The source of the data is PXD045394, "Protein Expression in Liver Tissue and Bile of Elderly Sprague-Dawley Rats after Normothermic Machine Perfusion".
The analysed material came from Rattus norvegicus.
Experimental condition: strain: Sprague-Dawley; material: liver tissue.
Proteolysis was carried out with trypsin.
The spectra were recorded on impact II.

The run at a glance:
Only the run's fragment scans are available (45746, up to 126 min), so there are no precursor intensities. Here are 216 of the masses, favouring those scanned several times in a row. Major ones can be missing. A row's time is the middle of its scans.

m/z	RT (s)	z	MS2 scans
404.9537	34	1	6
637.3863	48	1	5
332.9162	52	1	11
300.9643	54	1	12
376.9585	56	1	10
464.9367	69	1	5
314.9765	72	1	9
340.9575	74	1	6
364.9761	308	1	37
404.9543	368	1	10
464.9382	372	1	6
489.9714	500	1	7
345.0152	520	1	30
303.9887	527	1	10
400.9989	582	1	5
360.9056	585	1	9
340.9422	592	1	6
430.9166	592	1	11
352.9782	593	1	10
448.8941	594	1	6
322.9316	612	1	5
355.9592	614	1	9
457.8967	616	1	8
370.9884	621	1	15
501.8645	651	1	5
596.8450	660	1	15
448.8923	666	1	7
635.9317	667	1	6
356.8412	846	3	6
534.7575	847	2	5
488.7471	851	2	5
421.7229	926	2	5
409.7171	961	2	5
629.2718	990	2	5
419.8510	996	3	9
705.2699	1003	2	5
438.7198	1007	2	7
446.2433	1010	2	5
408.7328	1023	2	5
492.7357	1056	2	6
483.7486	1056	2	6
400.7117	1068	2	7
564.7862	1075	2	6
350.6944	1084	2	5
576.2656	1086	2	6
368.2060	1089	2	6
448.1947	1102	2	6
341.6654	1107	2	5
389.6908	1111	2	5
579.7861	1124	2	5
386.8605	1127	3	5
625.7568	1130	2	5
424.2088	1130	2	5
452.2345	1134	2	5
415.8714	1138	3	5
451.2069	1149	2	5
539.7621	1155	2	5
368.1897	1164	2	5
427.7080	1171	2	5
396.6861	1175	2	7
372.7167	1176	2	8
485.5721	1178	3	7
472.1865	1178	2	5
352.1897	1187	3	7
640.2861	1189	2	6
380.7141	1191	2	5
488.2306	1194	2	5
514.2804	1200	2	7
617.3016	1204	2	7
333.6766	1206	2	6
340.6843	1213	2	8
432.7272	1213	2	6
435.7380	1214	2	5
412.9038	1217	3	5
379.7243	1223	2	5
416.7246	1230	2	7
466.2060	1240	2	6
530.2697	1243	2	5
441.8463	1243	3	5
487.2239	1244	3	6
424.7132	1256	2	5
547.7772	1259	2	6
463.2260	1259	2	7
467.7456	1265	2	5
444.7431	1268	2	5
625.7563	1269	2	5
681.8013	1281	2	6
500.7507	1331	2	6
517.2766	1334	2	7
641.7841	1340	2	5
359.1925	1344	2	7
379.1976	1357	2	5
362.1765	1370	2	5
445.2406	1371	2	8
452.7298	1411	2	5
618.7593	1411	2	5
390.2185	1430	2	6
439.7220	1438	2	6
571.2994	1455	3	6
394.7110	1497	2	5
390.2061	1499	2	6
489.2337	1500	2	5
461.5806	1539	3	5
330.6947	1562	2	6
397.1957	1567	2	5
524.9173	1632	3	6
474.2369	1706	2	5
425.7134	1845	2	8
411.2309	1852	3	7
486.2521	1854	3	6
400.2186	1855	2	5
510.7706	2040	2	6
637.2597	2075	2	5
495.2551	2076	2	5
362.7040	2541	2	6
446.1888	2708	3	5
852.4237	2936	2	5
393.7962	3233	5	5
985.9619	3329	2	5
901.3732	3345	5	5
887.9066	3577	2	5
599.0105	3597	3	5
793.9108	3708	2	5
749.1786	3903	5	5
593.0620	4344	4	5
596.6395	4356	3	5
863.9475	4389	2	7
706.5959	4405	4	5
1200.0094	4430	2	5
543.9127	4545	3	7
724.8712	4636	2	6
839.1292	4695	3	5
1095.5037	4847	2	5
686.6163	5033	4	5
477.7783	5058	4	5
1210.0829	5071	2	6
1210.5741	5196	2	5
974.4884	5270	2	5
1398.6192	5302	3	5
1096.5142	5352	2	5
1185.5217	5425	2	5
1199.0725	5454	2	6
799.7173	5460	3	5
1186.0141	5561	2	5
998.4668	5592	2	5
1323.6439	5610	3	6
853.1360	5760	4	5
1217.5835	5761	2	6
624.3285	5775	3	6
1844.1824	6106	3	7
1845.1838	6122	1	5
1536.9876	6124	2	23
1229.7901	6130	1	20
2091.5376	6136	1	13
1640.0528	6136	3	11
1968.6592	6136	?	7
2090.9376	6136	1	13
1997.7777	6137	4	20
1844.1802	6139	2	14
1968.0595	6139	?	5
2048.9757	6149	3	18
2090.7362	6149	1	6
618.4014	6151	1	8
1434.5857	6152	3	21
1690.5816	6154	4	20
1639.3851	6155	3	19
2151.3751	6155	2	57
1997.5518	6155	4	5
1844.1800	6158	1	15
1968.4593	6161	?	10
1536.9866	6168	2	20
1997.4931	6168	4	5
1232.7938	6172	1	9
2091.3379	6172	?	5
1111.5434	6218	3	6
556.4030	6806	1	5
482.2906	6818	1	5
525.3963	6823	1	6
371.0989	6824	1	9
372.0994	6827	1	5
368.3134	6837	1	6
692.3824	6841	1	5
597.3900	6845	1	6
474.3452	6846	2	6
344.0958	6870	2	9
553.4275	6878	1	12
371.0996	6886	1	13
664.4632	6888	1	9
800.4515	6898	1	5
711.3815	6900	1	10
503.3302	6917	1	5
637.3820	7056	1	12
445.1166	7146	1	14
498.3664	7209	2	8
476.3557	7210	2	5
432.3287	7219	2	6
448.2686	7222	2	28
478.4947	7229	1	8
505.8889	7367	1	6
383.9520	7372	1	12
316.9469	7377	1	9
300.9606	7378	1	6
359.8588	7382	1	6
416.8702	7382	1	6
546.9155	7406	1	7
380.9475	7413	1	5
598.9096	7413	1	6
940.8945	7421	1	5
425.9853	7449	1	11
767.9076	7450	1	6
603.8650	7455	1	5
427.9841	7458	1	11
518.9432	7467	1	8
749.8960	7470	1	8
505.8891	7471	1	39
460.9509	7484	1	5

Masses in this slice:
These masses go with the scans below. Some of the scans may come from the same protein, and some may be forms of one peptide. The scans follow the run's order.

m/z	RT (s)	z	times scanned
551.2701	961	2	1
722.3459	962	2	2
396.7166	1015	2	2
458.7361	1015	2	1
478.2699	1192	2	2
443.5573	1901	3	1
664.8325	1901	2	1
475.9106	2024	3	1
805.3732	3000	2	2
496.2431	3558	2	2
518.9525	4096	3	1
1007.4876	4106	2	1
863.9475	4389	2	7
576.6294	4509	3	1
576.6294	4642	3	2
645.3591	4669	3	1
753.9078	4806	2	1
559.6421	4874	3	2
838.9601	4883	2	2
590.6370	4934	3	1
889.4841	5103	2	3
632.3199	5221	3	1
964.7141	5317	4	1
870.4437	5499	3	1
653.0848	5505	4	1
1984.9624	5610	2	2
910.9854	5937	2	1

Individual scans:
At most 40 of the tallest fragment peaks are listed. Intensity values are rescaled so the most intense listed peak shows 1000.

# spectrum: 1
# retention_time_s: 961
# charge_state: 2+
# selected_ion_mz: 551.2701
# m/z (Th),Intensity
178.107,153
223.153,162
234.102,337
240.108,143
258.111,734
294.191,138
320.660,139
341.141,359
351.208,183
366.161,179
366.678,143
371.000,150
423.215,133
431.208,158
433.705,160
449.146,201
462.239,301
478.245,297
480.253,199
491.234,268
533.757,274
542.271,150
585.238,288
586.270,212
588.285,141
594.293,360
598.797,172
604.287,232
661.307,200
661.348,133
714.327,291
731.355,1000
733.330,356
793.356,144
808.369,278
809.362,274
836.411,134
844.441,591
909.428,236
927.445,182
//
Ions assigned:
  258.111 b2+
  294.191 y2+
  351.208 y3+
  462.239 y4-H2O+
  478.245 y8-NH3++
  480.253 y4+
  491.234 b4-NH3+
  542.271 parent-H2O++
  594.293 y5+
  604.287 b5-H2O+
  714.327 y6-NH3+
  731.355 y6+
  733.330 b6-H2O+
  808.369 b7+
  844.441 y7+
Best candidate: EQLHNEGFK
Confidence in the match: 0.99
Runners-up: none found
Source protein: Carbamoyl-phosphate synthase [ammonia], mitochondrial (Cps1, P07756)

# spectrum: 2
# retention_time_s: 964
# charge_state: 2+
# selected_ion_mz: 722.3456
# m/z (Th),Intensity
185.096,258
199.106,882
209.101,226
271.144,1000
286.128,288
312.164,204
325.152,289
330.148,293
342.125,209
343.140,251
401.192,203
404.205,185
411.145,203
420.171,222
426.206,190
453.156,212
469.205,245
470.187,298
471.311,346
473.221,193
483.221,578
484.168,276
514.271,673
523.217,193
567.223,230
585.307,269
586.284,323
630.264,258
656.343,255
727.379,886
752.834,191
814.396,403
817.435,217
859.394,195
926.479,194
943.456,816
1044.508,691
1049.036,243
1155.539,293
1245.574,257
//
Ions assigned:
  271.144 b4+
  483.221 b6-H2O+
  514.271 y5+
  585.307 y6+
  630.264 b7+
  656.343 y7+
  727.379 y8+
  943.456 y10+
  1044.508 y11+
  1155.539 y12-H2O+
Best candidate: AAGAETESAAAGPQGR
Confidence in the match: 0.99
Runners-up: none found
Source protein: Sedoheptulokinase (Shpk, A6HGI8)

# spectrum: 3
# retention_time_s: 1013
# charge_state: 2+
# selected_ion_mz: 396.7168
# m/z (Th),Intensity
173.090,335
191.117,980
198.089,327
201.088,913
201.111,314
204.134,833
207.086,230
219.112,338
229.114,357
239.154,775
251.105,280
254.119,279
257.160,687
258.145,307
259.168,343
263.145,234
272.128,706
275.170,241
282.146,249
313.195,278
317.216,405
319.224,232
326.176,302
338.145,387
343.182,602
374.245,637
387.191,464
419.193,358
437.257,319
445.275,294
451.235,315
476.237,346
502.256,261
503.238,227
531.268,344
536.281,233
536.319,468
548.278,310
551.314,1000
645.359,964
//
Ions assigned:
  191.117 a2+
  219.112 b2+
  257.160 y2-H2O+
  258.145 y2-NH3+
  275.170 y2+
  374.245 y3+
  419.193 b4+
  445.275 y4+
  645.359 y6+
Best candidate: FAEAVQK
Confidence in the match: 0.99
Runners-up: none found
Source protein: Carbamoyl-phosphate synthase [ammonia], mitochondrial (Cps1, P07756)

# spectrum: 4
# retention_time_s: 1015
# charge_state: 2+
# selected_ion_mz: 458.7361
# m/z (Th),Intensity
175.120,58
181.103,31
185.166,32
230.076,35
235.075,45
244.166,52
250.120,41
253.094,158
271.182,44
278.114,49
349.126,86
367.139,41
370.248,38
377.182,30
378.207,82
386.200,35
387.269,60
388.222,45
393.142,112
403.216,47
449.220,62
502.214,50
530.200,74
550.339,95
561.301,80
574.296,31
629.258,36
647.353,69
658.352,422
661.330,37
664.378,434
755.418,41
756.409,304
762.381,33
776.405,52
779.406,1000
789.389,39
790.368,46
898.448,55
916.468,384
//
Ions assigned:
  175.120 y1+
  230.076 internal DN
  250.120 internal NY-CO
  253.094 b2+
  278.114 internal NY
  349.126 b3-H2O+
  367.139 b3+
  370.248 y3-NH3+
  377.182 internal NYV
  387.269 y3+
  393.142 internal DNY
  530.200 b4+
  550.339 y4+
  629.258 b5+
  647.353 y5-NH3+
  664.378 y5+
  762.381 y6-NH3+
  779.406 y6+
  916.468 parent+
Best candidate: HDNYVIR
Confidence in the match: 0.99
Runners-up: none found
Source protein: Carbamoyl-phosphate synthase [ammonia], mitochondrial (Cps1, P07756)

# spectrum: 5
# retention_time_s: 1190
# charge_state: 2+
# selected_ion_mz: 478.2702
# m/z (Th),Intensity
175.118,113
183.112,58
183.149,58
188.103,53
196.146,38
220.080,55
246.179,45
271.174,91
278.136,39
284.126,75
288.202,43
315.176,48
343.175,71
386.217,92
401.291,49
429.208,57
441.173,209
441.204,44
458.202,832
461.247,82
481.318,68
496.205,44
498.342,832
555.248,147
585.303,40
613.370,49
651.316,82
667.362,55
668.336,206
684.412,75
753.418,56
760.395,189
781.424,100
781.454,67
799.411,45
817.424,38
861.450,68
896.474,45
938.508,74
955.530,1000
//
Ions assigned:
  175.118 y1+
  271.174 y2-NH3+
  284.126 internal ADP
  288.202 y2+
  315.176 a3+
  343.175 b3+
  401.291 y3+
  441.173 b4-NH3+
  458.202 b4+
  481.318 y4-NH3+
  498.342 y4+
  555.248 b5+
  613.370 y5+
  651.316 b6-NH3+
  668.336 b6+
  684.412 y6+
  781.424 b7+
  955.530 parent+
Best candidate: RDADPILR
Confidence in the match: 0.99
Runners-up: none found
Source protein: Carbamoyl-phosphate synthase [ammonia], mitochondrial (Cps1, P07756)

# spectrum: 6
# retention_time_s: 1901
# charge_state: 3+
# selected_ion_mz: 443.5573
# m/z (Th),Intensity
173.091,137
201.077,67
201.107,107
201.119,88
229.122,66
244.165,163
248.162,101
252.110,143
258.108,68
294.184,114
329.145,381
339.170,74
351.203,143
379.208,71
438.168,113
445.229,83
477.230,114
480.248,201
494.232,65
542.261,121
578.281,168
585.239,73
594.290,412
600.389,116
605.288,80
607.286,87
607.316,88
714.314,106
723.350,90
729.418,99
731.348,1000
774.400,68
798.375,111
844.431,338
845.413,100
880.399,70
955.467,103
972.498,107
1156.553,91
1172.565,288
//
Compared with scan 1, the neutral mass is about 227.12 Da heavier. Recurring here: that scan's y2+, y3+, y4+, y5+, y6+ and y7+.
Ions assigned:
  252.110 internal HN
  258.108 internal EQ
  294.184 y2+
  329.145 internal AEQ
  339.170 b4-H2O+
  351.203 y3+
  379.208 internal QLH
  480.248 y4+
  542.261 y9-H2O++
  578.281 y10-NH3++
  594.290 y5+
  714.314 y6-NH3+
  731.348 y6+
  844.431 y7+
  955.467 y8-NH3+
  972.498 y8+
  1172.565 y10+
Best candidate: GVAEQLHNEGFK
Confidence in the match: 0.99
Runners-up: none found
Source protein: Carbamoyl-phosphate synthase [ammonia], mitochondrial (Cps1, P07756)

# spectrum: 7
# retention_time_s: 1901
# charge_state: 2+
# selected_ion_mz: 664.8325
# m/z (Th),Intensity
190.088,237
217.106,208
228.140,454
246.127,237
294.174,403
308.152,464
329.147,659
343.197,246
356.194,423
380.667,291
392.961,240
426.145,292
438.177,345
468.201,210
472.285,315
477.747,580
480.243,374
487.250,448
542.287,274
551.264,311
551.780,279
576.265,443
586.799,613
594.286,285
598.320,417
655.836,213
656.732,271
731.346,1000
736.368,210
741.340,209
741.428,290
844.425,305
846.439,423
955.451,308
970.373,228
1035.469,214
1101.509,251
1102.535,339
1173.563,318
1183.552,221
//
Same neutral mass as scan 6, at another charge and at about the same time. Recurring here: scan 6's y4+, y5+, y6+ and y7+.
Ions assigned:
  329.147 internal AEQ
  468.201 b5-NH3+
  477.747 y8-H2O++
  480.243 y4+
  551.264 y9++
  586.799 y10++
  594.286 y5+
  598.320 b6+
  655.836 parent-H2O++
  731.346 y6+
  844.425 y7+
  955.451 y8-NH3+
  1035.469 b10+
Best candidate: GVAEQLHNEGFK
Confidence in the match: 0.99
Runners-up: none found
Source protein: Carbamoyl-phosphate synthase [ammonia], mitochondrial (Cps1, P07756)

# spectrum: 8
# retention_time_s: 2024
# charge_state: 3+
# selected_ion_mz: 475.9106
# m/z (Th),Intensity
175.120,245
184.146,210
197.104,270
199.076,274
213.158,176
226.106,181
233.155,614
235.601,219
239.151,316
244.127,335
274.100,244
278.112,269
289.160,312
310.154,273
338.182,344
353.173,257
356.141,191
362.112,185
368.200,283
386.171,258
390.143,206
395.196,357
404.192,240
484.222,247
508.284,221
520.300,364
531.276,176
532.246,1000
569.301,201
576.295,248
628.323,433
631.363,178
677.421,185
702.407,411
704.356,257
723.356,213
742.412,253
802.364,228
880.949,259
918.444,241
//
Ions assigned:
  175.120 y1+
  289.160 y2+
  338.182 internal SHL
  386.171 y3-H2O+
  404.192 y3+
  508.284 b5+
  532.246 y4+
  628.323 y10++
  802.364 y6-NH3+
  918.444 y7+
Best candidate: AVSHLVTWQDNR
Confidence in the match: 0.99
Runners-up: none found
Source protein: Sedoheptulokinase (Shpk, A6HGI8)

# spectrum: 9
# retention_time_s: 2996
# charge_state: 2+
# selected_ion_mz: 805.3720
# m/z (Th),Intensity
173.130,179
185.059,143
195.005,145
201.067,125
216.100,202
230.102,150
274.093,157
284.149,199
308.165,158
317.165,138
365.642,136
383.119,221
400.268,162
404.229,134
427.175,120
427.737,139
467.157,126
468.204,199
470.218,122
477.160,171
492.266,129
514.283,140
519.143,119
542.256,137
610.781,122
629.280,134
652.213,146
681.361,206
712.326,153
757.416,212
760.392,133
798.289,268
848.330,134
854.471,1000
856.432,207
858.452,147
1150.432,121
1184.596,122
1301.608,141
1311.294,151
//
Ions assigned:
  427.737 y8++
  757.416 y7+
  854.471 y8+
  1184.596 y11+
Best candidate: FYDSENPPGSEVLR
Confidence in the match: 0.60
Runners-up: none found
Source protein: Serum paraoxonase/arylesterase 1 (Pon1, P55159), if the peptide is right

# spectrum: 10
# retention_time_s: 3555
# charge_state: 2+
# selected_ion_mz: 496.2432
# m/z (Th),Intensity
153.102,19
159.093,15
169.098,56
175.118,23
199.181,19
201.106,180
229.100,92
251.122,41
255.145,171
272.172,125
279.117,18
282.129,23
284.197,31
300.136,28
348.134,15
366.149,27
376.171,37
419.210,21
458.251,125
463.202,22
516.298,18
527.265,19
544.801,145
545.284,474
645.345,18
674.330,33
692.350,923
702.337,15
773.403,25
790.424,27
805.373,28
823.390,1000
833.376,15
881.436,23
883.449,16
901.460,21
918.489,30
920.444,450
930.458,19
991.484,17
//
Ions assigned:
  159.093 immonium W
  169.098 b2+
  175.118 y1+
  201.106 internal PM-CO
  229.100 internal PM
  251.122 internal MF-CO
  255.145 y2-NH3+
  272.172 y2+
  279.117 internal MF
  282.129 b3-H2O+
  300.136 b3+
  348.134 internal MFS-H2O
  366.149 internal MFS
  376.171 internal PMF
  458.251 y3+
  463.202 internal PMFS
  545.284 y4+
  692.350 y5+
  805.373 y6-H2O+
  823.390 y6+
  920.444 y7+
  991.484 parent+
Best candidate: APMFSWPR
Confidence in the match: 0.99
Runners-up: none found
Source protein: Carbamoyl-phosphate synthase [ammonia], mitochondrial (Cps1, P07756)

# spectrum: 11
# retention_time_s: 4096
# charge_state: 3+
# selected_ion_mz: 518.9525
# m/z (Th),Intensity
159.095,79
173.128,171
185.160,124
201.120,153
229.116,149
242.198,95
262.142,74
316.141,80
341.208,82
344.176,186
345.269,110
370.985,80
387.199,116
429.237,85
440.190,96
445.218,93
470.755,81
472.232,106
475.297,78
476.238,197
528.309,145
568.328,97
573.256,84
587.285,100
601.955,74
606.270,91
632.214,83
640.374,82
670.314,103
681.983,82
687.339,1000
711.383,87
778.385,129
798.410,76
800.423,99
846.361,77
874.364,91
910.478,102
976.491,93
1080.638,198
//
Ions assigned:
  173.128 a2+
  201.120 b2+
  229.116 internal ID
  344.176 y6++
  429.237 b4+
  440.190 internal PNNN
  476.238 y4+
  528.309 b5+
  573.256 y5-NH3+
  670.314 y6-NH3+
  687.339 y6+
  800.423 y7+
Best candidate: SIDLVINLPNNNTK
Confidence in the match: 0.90
Runners-up: none found
Source protein: Carbamoyl-phosphate synthase [ammonia], mitochondrial (Cps1, P07756)

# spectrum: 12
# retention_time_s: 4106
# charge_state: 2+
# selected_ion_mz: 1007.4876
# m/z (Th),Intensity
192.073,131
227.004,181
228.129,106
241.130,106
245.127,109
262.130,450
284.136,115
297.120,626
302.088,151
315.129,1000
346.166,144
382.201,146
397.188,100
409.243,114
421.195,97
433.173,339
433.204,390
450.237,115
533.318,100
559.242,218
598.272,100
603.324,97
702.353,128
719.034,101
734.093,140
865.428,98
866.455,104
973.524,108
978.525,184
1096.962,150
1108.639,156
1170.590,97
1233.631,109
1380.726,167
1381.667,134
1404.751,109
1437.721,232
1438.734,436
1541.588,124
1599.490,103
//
Ions assigned:
  297.120 b3-H2O+
  315.129 b3+
  433.204 y3+
  978.525 y8+
  1437.721 y13+
Best candidate: EGQVYGETTAIYVAVEER
Confidence in the match: 0.90
Runners-up: none found
Source protein: Polymeric immunoglobulin receptor (Pigr, P15083)

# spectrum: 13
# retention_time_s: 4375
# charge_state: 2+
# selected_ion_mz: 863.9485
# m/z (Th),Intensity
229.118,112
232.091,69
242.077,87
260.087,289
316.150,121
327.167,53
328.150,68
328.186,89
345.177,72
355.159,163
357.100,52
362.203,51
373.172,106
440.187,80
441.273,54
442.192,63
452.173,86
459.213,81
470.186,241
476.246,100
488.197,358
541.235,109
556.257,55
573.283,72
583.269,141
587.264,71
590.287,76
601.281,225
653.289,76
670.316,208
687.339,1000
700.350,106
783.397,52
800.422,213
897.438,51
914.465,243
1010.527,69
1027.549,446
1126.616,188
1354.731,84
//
Relative to scan 11, this peptide measures about 172.05 Da heavier. The peaks in common include scan 11's y4+, y6+ and y7+. Shifted by that mass: that scan's b2+ to 373.172 (b4+ here), b4+ to 601.281 (b6+ here), b5+ to 700.350 (b7+ here).
Ions assigned:
  229.118 internal ID
  232.091 a3+
  242.077 b3-H2O+
  260.087 b3+
  316.150 internal SID
  328.186 internal DLV
  345.177 y3-NH3+
  355.159 b4-H2O+
  362.203 y3+
  373.172 b4+
  440.187 internal PNNN
  459.213 y4-NH3+
  470.186 b5-H2O+
  476.246 y4+
  488.197 b5+
  541.235 internal PNNNT
  573.283 a6+
  583.269 b6-H2O+
  590.287 y5+
  601.281 b6+
  670.316 y6-NH3+
  687.339 y6+
  700.350 b7+
  783.397 y7-NH3+
  800.422 y7+
  897.438 y8-NH3+
  914.465 y8+
  1010.527 y9-NH3+
  1027.549 y9+
  1126.616 y10+
  1354.731 y12+
Best candidate: DGSIDLVINLPNNNTK
Confidence in the match: 0.99
Runners-up: none found
Source protein: Carbamoyl-phosphate synthase [ammonia], mitochondrial (Cps1, P07756)

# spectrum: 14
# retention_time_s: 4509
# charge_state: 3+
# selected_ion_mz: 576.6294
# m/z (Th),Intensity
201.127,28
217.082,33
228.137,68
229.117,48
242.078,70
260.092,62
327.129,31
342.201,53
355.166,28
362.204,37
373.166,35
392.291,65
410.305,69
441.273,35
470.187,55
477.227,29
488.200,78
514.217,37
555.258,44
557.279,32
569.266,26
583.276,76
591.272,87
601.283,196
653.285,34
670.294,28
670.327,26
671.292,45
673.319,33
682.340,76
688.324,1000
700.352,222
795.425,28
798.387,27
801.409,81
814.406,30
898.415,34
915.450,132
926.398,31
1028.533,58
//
Against scan 13, this peptide measures about 0.98 Da heavier. Shared peaks include scan 13's b3+, b4+, b5+, b6+, b7+ and y3+. Moved by the same mass: scan 13's y4+ to 477.227, y5+ to 591.272, y6+ to 688.324, y7+ to 801.409, y8+ to 915.450.
Ions assigned:
  229.117 internal ID
  242.078 b3-H2O+
  260.092 b3+
  327.129 internal PNN[Deamidated]
  342.201 internal IDL
  355.166 b4-H2O+
  362.204 y3+
  373.166 b4+
  441.273 internal IDLV
  470.187 b5-H2O+
  477.227 y4+
  488.200 b5+
  583.276 b6-H2O+
  591.272 y5+
  601.283 b6+
  670.327 y6-H2O+
  671.292 y6-NH3+
  682.340 b7-H2O+
  688.324 y6+
  700.352 b7+
  795.425 b8-H2O+
  801.409 y7+
  898.415 y8-NH3+
  915.450 y8+
  1028.533 y9+
Best candidate: DGSIDLVINLPNN[Deamidated]NTK
Confidence in the match: 0.85
Runners-up: DGSIDLVINLPNNN[Deamidated]TK [0.10]
Source protein: Carbamoyl-phosphate synthase [ammonia], mitochondrial (Cps1, P07756)

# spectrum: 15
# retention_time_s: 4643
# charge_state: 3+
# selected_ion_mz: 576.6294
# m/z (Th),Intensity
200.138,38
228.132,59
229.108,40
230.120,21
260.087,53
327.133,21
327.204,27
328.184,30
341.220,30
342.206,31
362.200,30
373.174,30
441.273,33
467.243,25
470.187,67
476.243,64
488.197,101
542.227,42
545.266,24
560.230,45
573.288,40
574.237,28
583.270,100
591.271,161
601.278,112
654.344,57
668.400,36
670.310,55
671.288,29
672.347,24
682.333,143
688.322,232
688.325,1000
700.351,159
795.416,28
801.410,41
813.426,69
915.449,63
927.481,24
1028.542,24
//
Same precursor as scan 14, but 2 min later. A modification may sit on another residue here, which would move the fragments between the two sites. Shared peaks include scan 14's b6+, b7+, y3+, y5+, y6+, y7+, y8+ and y9+.
Ions assigned:
  200.138 internal IN-CO
  228.132 internal IN
  260.087 b3+
  327.204 internal VIN
  328.184 internal DLV
  362.200 y3+
  373.174 b4+
  470.187 b5-H2O+
  476.243 y4+
  488.197 b5+
  573.288 a6+
  574.237 y5-NH3+
  583.270 b6-H2O+
  591.271 y5+
  601.278 b6+
  670.310 y6-H2O+
  671.288 y6-NH3+
  682.333 b7-H2O+
  688.325 y6+
  700.351 b7+
  795.416 b8-H2O+
  801.410 y7+
  813.426 b8+
  915.449 y8+
  927.481 b9+
  1028.542 y9+
Best candidate: DGSIDLVINLPN[Deamidated]NNTK
Confidence in the match: 0.90
Runners-up: DGSIDLVINLPNN[Deamidated]NTK [0.05]
Source protein: Carbamoyl-phosphate synthase [ammonia], mitochondrial (Cps1, P07756)

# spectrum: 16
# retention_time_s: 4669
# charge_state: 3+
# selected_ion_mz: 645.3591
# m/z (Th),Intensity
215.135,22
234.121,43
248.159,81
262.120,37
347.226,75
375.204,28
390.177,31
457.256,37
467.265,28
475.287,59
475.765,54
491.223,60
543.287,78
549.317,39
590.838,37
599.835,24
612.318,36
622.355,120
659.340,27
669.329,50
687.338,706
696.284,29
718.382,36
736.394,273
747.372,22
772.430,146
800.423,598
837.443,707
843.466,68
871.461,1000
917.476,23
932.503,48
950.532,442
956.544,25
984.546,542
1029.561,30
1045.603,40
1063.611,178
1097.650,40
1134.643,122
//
Ions assigned:
  234.121 internal NF-CO
  248.159 y2+
  262.120 internal NF
  347.226 y3+
  375.204 internal FQV
  390.177 internal NFQ
  475.287 y4+
  475.765 y8++
  491.223 internal TNFQ
  543.287 b5+
  549.317 b11++
  590.838 b12-H2O++
  599.835 b12++
  612.318 b6-H2O+
  622.355 y5+
  659.340 a7+
  669.329 b7-H2O+
  687.338 b7+
  718.382 y6-H2O+
  736.394 y6+
  772.430 a8+
  800.423 b8+
  837.443 y7+
  843.466 a9+
  871.461 b9+
  932.503 y8-H2O+
  950.532 y8+
  956.544 a10+
  984.546 b10+
  1045.603 y9-H2O+
  1063.611 y9+
  1134.643 y10+
Best candidate: RTAVDSGIALLTNFQVTK
Confidence in the match: 0.99
Runners-up: none found
Source protein: Carbamoyl-phosphate synthase [ammonia], mitochondrial (Cps1, P07756)

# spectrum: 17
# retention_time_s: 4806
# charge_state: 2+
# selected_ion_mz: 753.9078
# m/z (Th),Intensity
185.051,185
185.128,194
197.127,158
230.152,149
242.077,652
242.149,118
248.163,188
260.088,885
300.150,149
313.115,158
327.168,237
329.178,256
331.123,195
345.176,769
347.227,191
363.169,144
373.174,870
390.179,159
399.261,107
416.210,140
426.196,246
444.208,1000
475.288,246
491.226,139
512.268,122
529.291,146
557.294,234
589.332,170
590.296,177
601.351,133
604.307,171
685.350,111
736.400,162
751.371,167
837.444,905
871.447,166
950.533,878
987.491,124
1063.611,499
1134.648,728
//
Relative to scan 16, this peptide measures about 427.25 Da lighter. Recurring here: scan 16's y2+, y3+, y4+, y6+, y7+, y8+, y9+ and y10+. Shifted by that mass: scan 16's b7+ to 260.088 (b3+ here), b8+ to 373.174 (b4+ here), b9+ to 444.208 (b5+ here), b10+ to 557.294 (b6+ here).
Ions assigned:
  185.128 internal IA
  230.152 y2-H2O+
  242.077 b3-H2O+
  242.149 internal GIA
  248.163 y2+
  260.088 b3+
  345.176 a4+
  347.227 y3+
  363.169 internal TNF
  373.174 b4+
  390.179 internal NFQ
  399.261 internal ALLT
  426.196 b5-H2O+
  444.208 b5+
  475.288 y4+
  491.226 internal TNFQ
  557.294 b6+
  736.400 y6+
  837.444 y7+
  950.533 y8+
  1063.611 y9+
  1134.648 y10+
Best candidate: DSGIALLTNFQVTK
Confidence in the match: 0.99
Runners-up: none found
Source protein: Carbamoyl-phosphate synthase [ammonia], mitochondrial (Cps1, P07756)

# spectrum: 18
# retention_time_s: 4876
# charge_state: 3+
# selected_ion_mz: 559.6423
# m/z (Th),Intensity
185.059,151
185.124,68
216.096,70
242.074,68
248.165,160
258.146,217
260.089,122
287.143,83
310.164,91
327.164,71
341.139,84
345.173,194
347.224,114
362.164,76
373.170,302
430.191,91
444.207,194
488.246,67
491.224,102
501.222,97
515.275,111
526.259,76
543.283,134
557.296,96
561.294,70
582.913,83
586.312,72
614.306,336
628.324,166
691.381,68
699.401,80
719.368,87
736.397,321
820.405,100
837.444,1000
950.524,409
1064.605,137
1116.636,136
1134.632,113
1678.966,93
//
Compared with scan 17, the neutral mass is about 170.10 Da heavier. The peaks in common include that scan's y2+, y3+, y6+, y7+, y8+ and y10+. Shifted by that mass: scan 17's b3+ to 430.191 (b5+ here), b4+ to 543.283 (b6+ here), b5+ to 614.306 (b7+ here).
Ions assigned:
  216.096 internal TN
  248.165 y2+
  258.146 a3+
  345.173 a4+
  347.224 y3+
  373.170 b4+
  430.191 b5+
  491.224 internal TNFQ
  543.283 b6+
  614.306 b7+
  719.368 y6-NH3+
  736.397 y6+
  820.405 y7-NH3+
  837.444 y7+
  950.524 y8+
  1116.636 y10-H2O+
  1134.632 y10+
Best candidate: AVDSGIALLTNFQVTK
Confidence in the match: 0.99
Runners-up: none found
Source protein: Carbamoyl-phosphate synthase [ammonia], mitochondrial (Cps1, P07756)

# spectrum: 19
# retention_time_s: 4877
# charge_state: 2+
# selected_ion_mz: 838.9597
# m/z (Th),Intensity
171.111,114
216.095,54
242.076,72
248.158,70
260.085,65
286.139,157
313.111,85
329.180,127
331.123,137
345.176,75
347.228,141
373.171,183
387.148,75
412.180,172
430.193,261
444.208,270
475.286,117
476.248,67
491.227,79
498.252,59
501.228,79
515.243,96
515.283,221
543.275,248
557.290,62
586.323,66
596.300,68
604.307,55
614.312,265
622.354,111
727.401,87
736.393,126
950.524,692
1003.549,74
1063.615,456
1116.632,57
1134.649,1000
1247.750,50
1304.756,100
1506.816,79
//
The same neutral mass as scan 18, in a different charge state and at about the same time. The peaks in common include that scan's b5+, b6+, b7+, y2+, y3+, y6+, y8+ and y10+.
Ions assigned:
  171.111 b2+
  216.095 internal TN
  242.076 internal DSG-H2O
  248.158 y2+
  260.085 internal DSG
  286.139 b3+
  329.180 internal LTN
  345.176 a4+
  347.228 y3+
  373.171 b4+
  412.180 b5-H2O+
  430.193 b5+
  475.286 y4+
  476.248 internal LTNF
  491.227 internal TNFQ
  515.283 a6+
  543.275 b6+
  596.300 b7-H2O+
  614.312 b7+
  622.354 y5+
  727.401 b8+
  736.393 y6+
  950.524 y8+
  1063.615 y9+
  1116.632 y10-H2O+
  1134.649 y10+
  1304.756 y12+
  1506.816 y14+
Best candidate: AVDSGIALLTNFQVTK
Confidence in the match: 0.99
Runners-up: none found
Source protein: Carbamoyl-phosphate synthase [ammonia], mitochondrial (Cps1, P07756)

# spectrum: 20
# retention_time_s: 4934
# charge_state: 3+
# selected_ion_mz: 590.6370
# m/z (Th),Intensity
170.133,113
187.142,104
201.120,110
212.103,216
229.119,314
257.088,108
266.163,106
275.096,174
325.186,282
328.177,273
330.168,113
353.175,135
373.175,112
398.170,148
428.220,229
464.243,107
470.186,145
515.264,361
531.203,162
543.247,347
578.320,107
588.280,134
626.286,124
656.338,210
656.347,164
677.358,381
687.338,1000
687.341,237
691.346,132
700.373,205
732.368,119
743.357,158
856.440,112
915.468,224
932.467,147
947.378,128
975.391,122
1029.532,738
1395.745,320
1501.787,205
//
Ions assigned:
  275.096 a3+
  398.170 b4-H2O+
  531.203 b5+
  626.286 b6-H2O+
  687.341 y6+
  743.357 b7+
  856.440 b8+
Best candidate: [Carbamyl]-DGSIDLVINLPNNNTK
Confidence in the match: 0.30
Runners-up: none found
Source protein: Carbamoyl-phosphate synthase [ammonia], mitochondrial (Cps1, P07756), if the peptide is right

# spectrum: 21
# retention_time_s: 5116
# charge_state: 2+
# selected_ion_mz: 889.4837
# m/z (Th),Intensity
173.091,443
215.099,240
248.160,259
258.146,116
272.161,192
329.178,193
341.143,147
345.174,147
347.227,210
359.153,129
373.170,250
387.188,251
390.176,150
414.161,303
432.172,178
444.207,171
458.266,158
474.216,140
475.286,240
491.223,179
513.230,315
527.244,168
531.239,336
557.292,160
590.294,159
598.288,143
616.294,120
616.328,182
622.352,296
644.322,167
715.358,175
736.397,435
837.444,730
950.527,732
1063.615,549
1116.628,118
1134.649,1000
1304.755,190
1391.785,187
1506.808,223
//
Compared with scan 18, this peptide measures about 101.05 Da heavier. The peaks in common include scan 18's y2+, y3+, y6+, y7+, y8+ and y10+. Shifted by that mass: that scan's b4+ to 474.216 (b5+ here), b5+ to 531.239 (b6+ here), b6+ to 644.322 (b7+ here), b7+ to 715.358 (b8+ here).
Ions assigned:
  173.091 b2+
  248.160 y2+
  258.146 internal SGI
  272.161 b3+
  329.178 internal LTN
  347.227 y3+
  359.153 internal VDSG
  373.170 internal AVDS
  387.188 b4+
  390.176 internal NFQ
  458.266 y4-NH3+
  474.216 b5+
  475.286 y4+
  491.223 internal TNFQ
  513.230 b6-H2O+
  531.239 b6+
  616.328 a7+
  622.352 y5+
  644.322 b7+
  715.358 b8+
  736.397 y6+
  837.444 y7+
  950.527 y8+
  1063.615 y9+
  1116.628 y10-H2O+
  1134.649 y10+
  1304.755 y12+
  1391.785 y13+
  1506.808 y14+
Best candidate: TAVDSGIALLTNFQVTK
Confidence in the match: 0.99
Runners-up: none found
Source protein: Carbamoyl-phosphate synthase [ammonia], mitochondrial (Cps1, P07756)

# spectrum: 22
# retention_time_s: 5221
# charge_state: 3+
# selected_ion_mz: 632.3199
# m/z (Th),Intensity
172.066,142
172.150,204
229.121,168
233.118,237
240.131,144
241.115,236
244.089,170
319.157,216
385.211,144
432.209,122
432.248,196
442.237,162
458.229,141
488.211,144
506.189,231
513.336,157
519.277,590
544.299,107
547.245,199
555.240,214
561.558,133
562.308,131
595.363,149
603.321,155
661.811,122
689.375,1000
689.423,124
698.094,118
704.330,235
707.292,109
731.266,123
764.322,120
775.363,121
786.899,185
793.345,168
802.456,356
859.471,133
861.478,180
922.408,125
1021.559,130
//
Ions assigned:
  319.157 y3+
  385.211 b4+
  432.248 y4+
  442.237 b5+
  519.277 y5+
  689.375 y7+
  704.330 b7+
  802.456 y8+
  859.471 y9+
Best candidate: VVADGFDFANGIGISLDGK
Confidence in the match: 0.99
Runners-up: none found
Source protein: Serum paraoxonase/arylesterase 1 (Pon1, P55159)

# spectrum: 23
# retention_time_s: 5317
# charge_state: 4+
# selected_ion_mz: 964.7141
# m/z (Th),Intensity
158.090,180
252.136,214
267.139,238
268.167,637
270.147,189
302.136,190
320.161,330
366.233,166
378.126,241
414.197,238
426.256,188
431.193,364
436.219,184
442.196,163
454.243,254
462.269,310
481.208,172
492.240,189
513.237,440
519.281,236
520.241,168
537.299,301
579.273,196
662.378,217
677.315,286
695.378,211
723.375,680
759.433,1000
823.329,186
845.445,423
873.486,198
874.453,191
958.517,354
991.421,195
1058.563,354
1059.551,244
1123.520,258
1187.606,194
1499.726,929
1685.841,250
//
Ions assigned:
  158.090 y1-NH3+
  252.136 internal PAT-H2O
  268.167 internal VPA
  270.147 internal PAT
  302.136 internal ATE
  320.161 b3+
  431.193 b4-H2O+
  442.196 internal PSQE
  454.243 internal PVAW
  462.269 y4+
  520.241 b5+
  662.378 y6+
  759.433 y7+
  873.486 y8+
  991.421 b9-H2O+
  1058.563 y10+
  1187.606 y11+
  1499.726 y14+
  1685.841 y15+
Best candidate: FATEATSDWLNANNVPATPVAWPSQEGQNPSLSSIR
Confidence in the match: 0.90
Runners-up: none found
Source protein: Carbamoyl-phosphate synthase [ammonia], mitochondrial (Cps1, P07756)

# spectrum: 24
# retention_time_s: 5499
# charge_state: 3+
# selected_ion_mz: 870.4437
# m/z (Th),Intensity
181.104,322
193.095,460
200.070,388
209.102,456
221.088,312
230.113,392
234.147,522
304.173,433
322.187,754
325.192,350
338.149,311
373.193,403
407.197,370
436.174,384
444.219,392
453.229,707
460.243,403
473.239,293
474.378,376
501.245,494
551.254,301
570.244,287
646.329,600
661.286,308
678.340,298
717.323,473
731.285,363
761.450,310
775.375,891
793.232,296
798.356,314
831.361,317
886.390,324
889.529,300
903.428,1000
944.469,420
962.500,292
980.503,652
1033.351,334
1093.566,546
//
Ions assigned:
  460.243 y4+
  501.245 internal PFQQ
  646.329 y5+
  775.375 y6+
  886.390 y7-NH3+
  903.428 y7+
  962.500 b9-H2O+
  980.503 b9+
  1093.566 b10+
Best candidate: GIVQNLHSMLPFQQLQEWGVER
Confidence in the match: 0.90
Runners-up: none found
Source protein: Sedoheptulokinase (Shpk, A6HGI8)

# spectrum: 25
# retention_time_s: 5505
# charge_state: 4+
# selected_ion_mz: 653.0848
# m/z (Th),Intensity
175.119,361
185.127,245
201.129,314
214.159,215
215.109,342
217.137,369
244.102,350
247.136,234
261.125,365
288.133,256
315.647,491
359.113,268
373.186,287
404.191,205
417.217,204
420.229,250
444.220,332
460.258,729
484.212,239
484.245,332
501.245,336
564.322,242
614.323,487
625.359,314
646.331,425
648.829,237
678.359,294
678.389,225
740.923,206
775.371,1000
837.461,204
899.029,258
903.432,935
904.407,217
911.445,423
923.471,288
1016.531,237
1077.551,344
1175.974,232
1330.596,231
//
Same neutral mass as scan 24, in a different charge state and at about the same time. Recurring here: that scan's y5+, y6+ and y7+.
Ions assigned:
  175.119 y1+
  373.186 internal PFQ
  404.191 internal FQQ
  460.258 y4+
  501.245 internal PFQQ
  625.359 b6+
  646.331 y5+
  648.829 parent-NH3++++
  775.371 y6+
  903.432 y7+
  1016.531 y8+
Best candidate: GIVQNLHSMLPFQQLQEWGVER
Confidence in the match: 0.90
Runners-up: none found
Source protein: Sedoheptulokinase (Shpk, A6HGI8)

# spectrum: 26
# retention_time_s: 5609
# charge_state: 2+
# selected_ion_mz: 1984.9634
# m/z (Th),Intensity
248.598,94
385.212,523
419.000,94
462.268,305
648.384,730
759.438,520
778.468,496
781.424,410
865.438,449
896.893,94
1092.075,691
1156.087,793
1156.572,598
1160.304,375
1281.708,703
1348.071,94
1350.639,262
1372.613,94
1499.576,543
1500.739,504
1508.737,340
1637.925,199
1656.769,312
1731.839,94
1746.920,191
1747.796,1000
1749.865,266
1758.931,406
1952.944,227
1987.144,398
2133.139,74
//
Ions assigned:
  462.268 y4+
  759.438 y7+
  1508.737 y28-NH3++
  1747.796 b16+
  1952.944 y18+
Best candidate: LFATEATSDWLNANNVPATPVAWPSQEGQNPSLSSIR
Confidence in the match: 0.60
Runners-up: none found
Source protein: Carbamoyl-phosphate synthase [ammonia], mitochondrial (Cps1, P07756), if the peptide is right

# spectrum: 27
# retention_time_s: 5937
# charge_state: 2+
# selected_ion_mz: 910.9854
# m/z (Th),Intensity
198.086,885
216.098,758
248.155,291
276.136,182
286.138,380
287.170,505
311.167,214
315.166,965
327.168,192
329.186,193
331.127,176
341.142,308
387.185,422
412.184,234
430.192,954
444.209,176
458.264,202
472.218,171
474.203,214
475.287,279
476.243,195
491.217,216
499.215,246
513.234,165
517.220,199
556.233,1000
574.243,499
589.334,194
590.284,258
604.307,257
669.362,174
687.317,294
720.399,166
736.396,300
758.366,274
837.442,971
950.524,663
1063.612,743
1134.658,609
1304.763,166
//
Relative to scan 21, the neutral mass is about 43.00 Da heavier. Recurring here: scan 21's y4+, y6+, y7+, y8+, y9+, y10+ and y12+. Moved by the same mass: scan 21's b2+ to 216.098, b3+ to 315.166, b4+ to 430.192, b5+ to 517.220, b6+ to 574.243.
Ions assigned:
  198.086 b2-H2O+
  216.098 b2+
  276.136 internal FQ
  286.138 internal AVD
  287.170 a3+
  315.166 b3+
  412.184 b4-H2O+
  430.192 b4+
  458.264 y4-NH3+
  475.287 y4+
  499.215 b5-H2O+
  517.220 b5+
  556.233 b6-H2O+
  574.243 b6+
  687.317 b7+
  736.396 y6+
  758.366 b8+
  837.442 y7+
  950.524 y8+
  1063.612 y9+
  1134.658 y10+
  1304.763 y12+
Best candidate: [Carbamyl]-TAVDSGIALLTNFQVTK
Confidence in the match: 0.90
Runners-up: none found
Source protein: Carbamoyl-phosphate synthase [ammonia], mitochondrial (Cps1, P07756)

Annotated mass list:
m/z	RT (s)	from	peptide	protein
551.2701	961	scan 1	EQLHNEGFK	Cps1
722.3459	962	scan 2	AAGAETESAAAGPQGR	Shpk
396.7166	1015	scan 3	FAEAVQK	Cps1
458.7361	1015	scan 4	HDNYVIR	Cps1
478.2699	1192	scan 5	RDADPILR	Cps1
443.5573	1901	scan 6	GVAEQLHNEGFK	Cps1
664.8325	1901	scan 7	GVAEQLHNEGFK	Cps1
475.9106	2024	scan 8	AVSHLVTWQDNR	Shpk
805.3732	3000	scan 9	FYDSENPPGSEVLR (uncertain)	Pon1, if the peptide is right
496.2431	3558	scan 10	APMFSWPR	Cps1
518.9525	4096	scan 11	SIDLVINLPNNNTK	Cps1
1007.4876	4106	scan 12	EGQVYGETTAIYVAVEER	Pigr
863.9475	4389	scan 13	DGSIDLVINLPNNNTK	Cps1
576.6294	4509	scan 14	DGSIDLVINLPNN[Deamidated]NTK (site uncertain)	Cps1
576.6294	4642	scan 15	DGSIDLVINLPN[Deamidated]NNTK (site uncertain)	Cps1
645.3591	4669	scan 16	RTAVDSGIALLTNFQVTK	Cps1
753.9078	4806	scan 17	DSGIALLTNFQVTK	Cps1
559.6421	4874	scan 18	AVDSGIALLTNFQVTK	Cps1
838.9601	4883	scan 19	AVDSGIALLTNFQVTK	Cps1
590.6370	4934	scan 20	[Carbamyl]-DGSIDLVINLPNNNTK (only a guess)	Cps1, if the peptide is right
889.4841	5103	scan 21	TAVDSGIALLTNFQVTK	Cps1
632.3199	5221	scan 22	VVADGFDFANGIGISLDGK	Pon1
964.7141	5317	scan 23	FATEATSDWLNANNVPATPVAWPSQEGQNPSLSSIR	Cps1
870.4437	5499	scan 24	GIVQNLHSMLPFQQLQEWGVER	Shpk
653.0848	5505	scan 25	GIVQNLHSMLPFQQLQEWGVER	Shpk
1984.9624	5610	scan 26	LFATEATSDWLNANNVPATPVAWPSQEGQNPSLSSIR (uncertain)	Cps1, if the peptide is right
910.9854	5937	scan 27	[Carbamyl]-TAVDSGIALLTNFQVTK	Cps1

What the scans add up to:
- Scans 1, 3, 4, 5, 6, 7, 10, 11, 13, 14, 15, 16, 17, 18, 19, 21, 23 and 27: 13 peptides of Carbamoyl-phosphate synthase [ammonia], mitochondrial (Cps1, P07756). These scans cover residues 1310-1317, 1319-1326, 1376-1387, 1389-1424, 1429-1444, 1447-1471 and 1473-1479 of its 1500 residues. Scans 20 and 26 may belong here too.
- Scans 2, 8, 24 and 25: 3 peptides of Sedoheptulokinase (Shpk, A6HGI8). These scans cover residues 41-56, 118-129 and 403-424 of its 472 residues.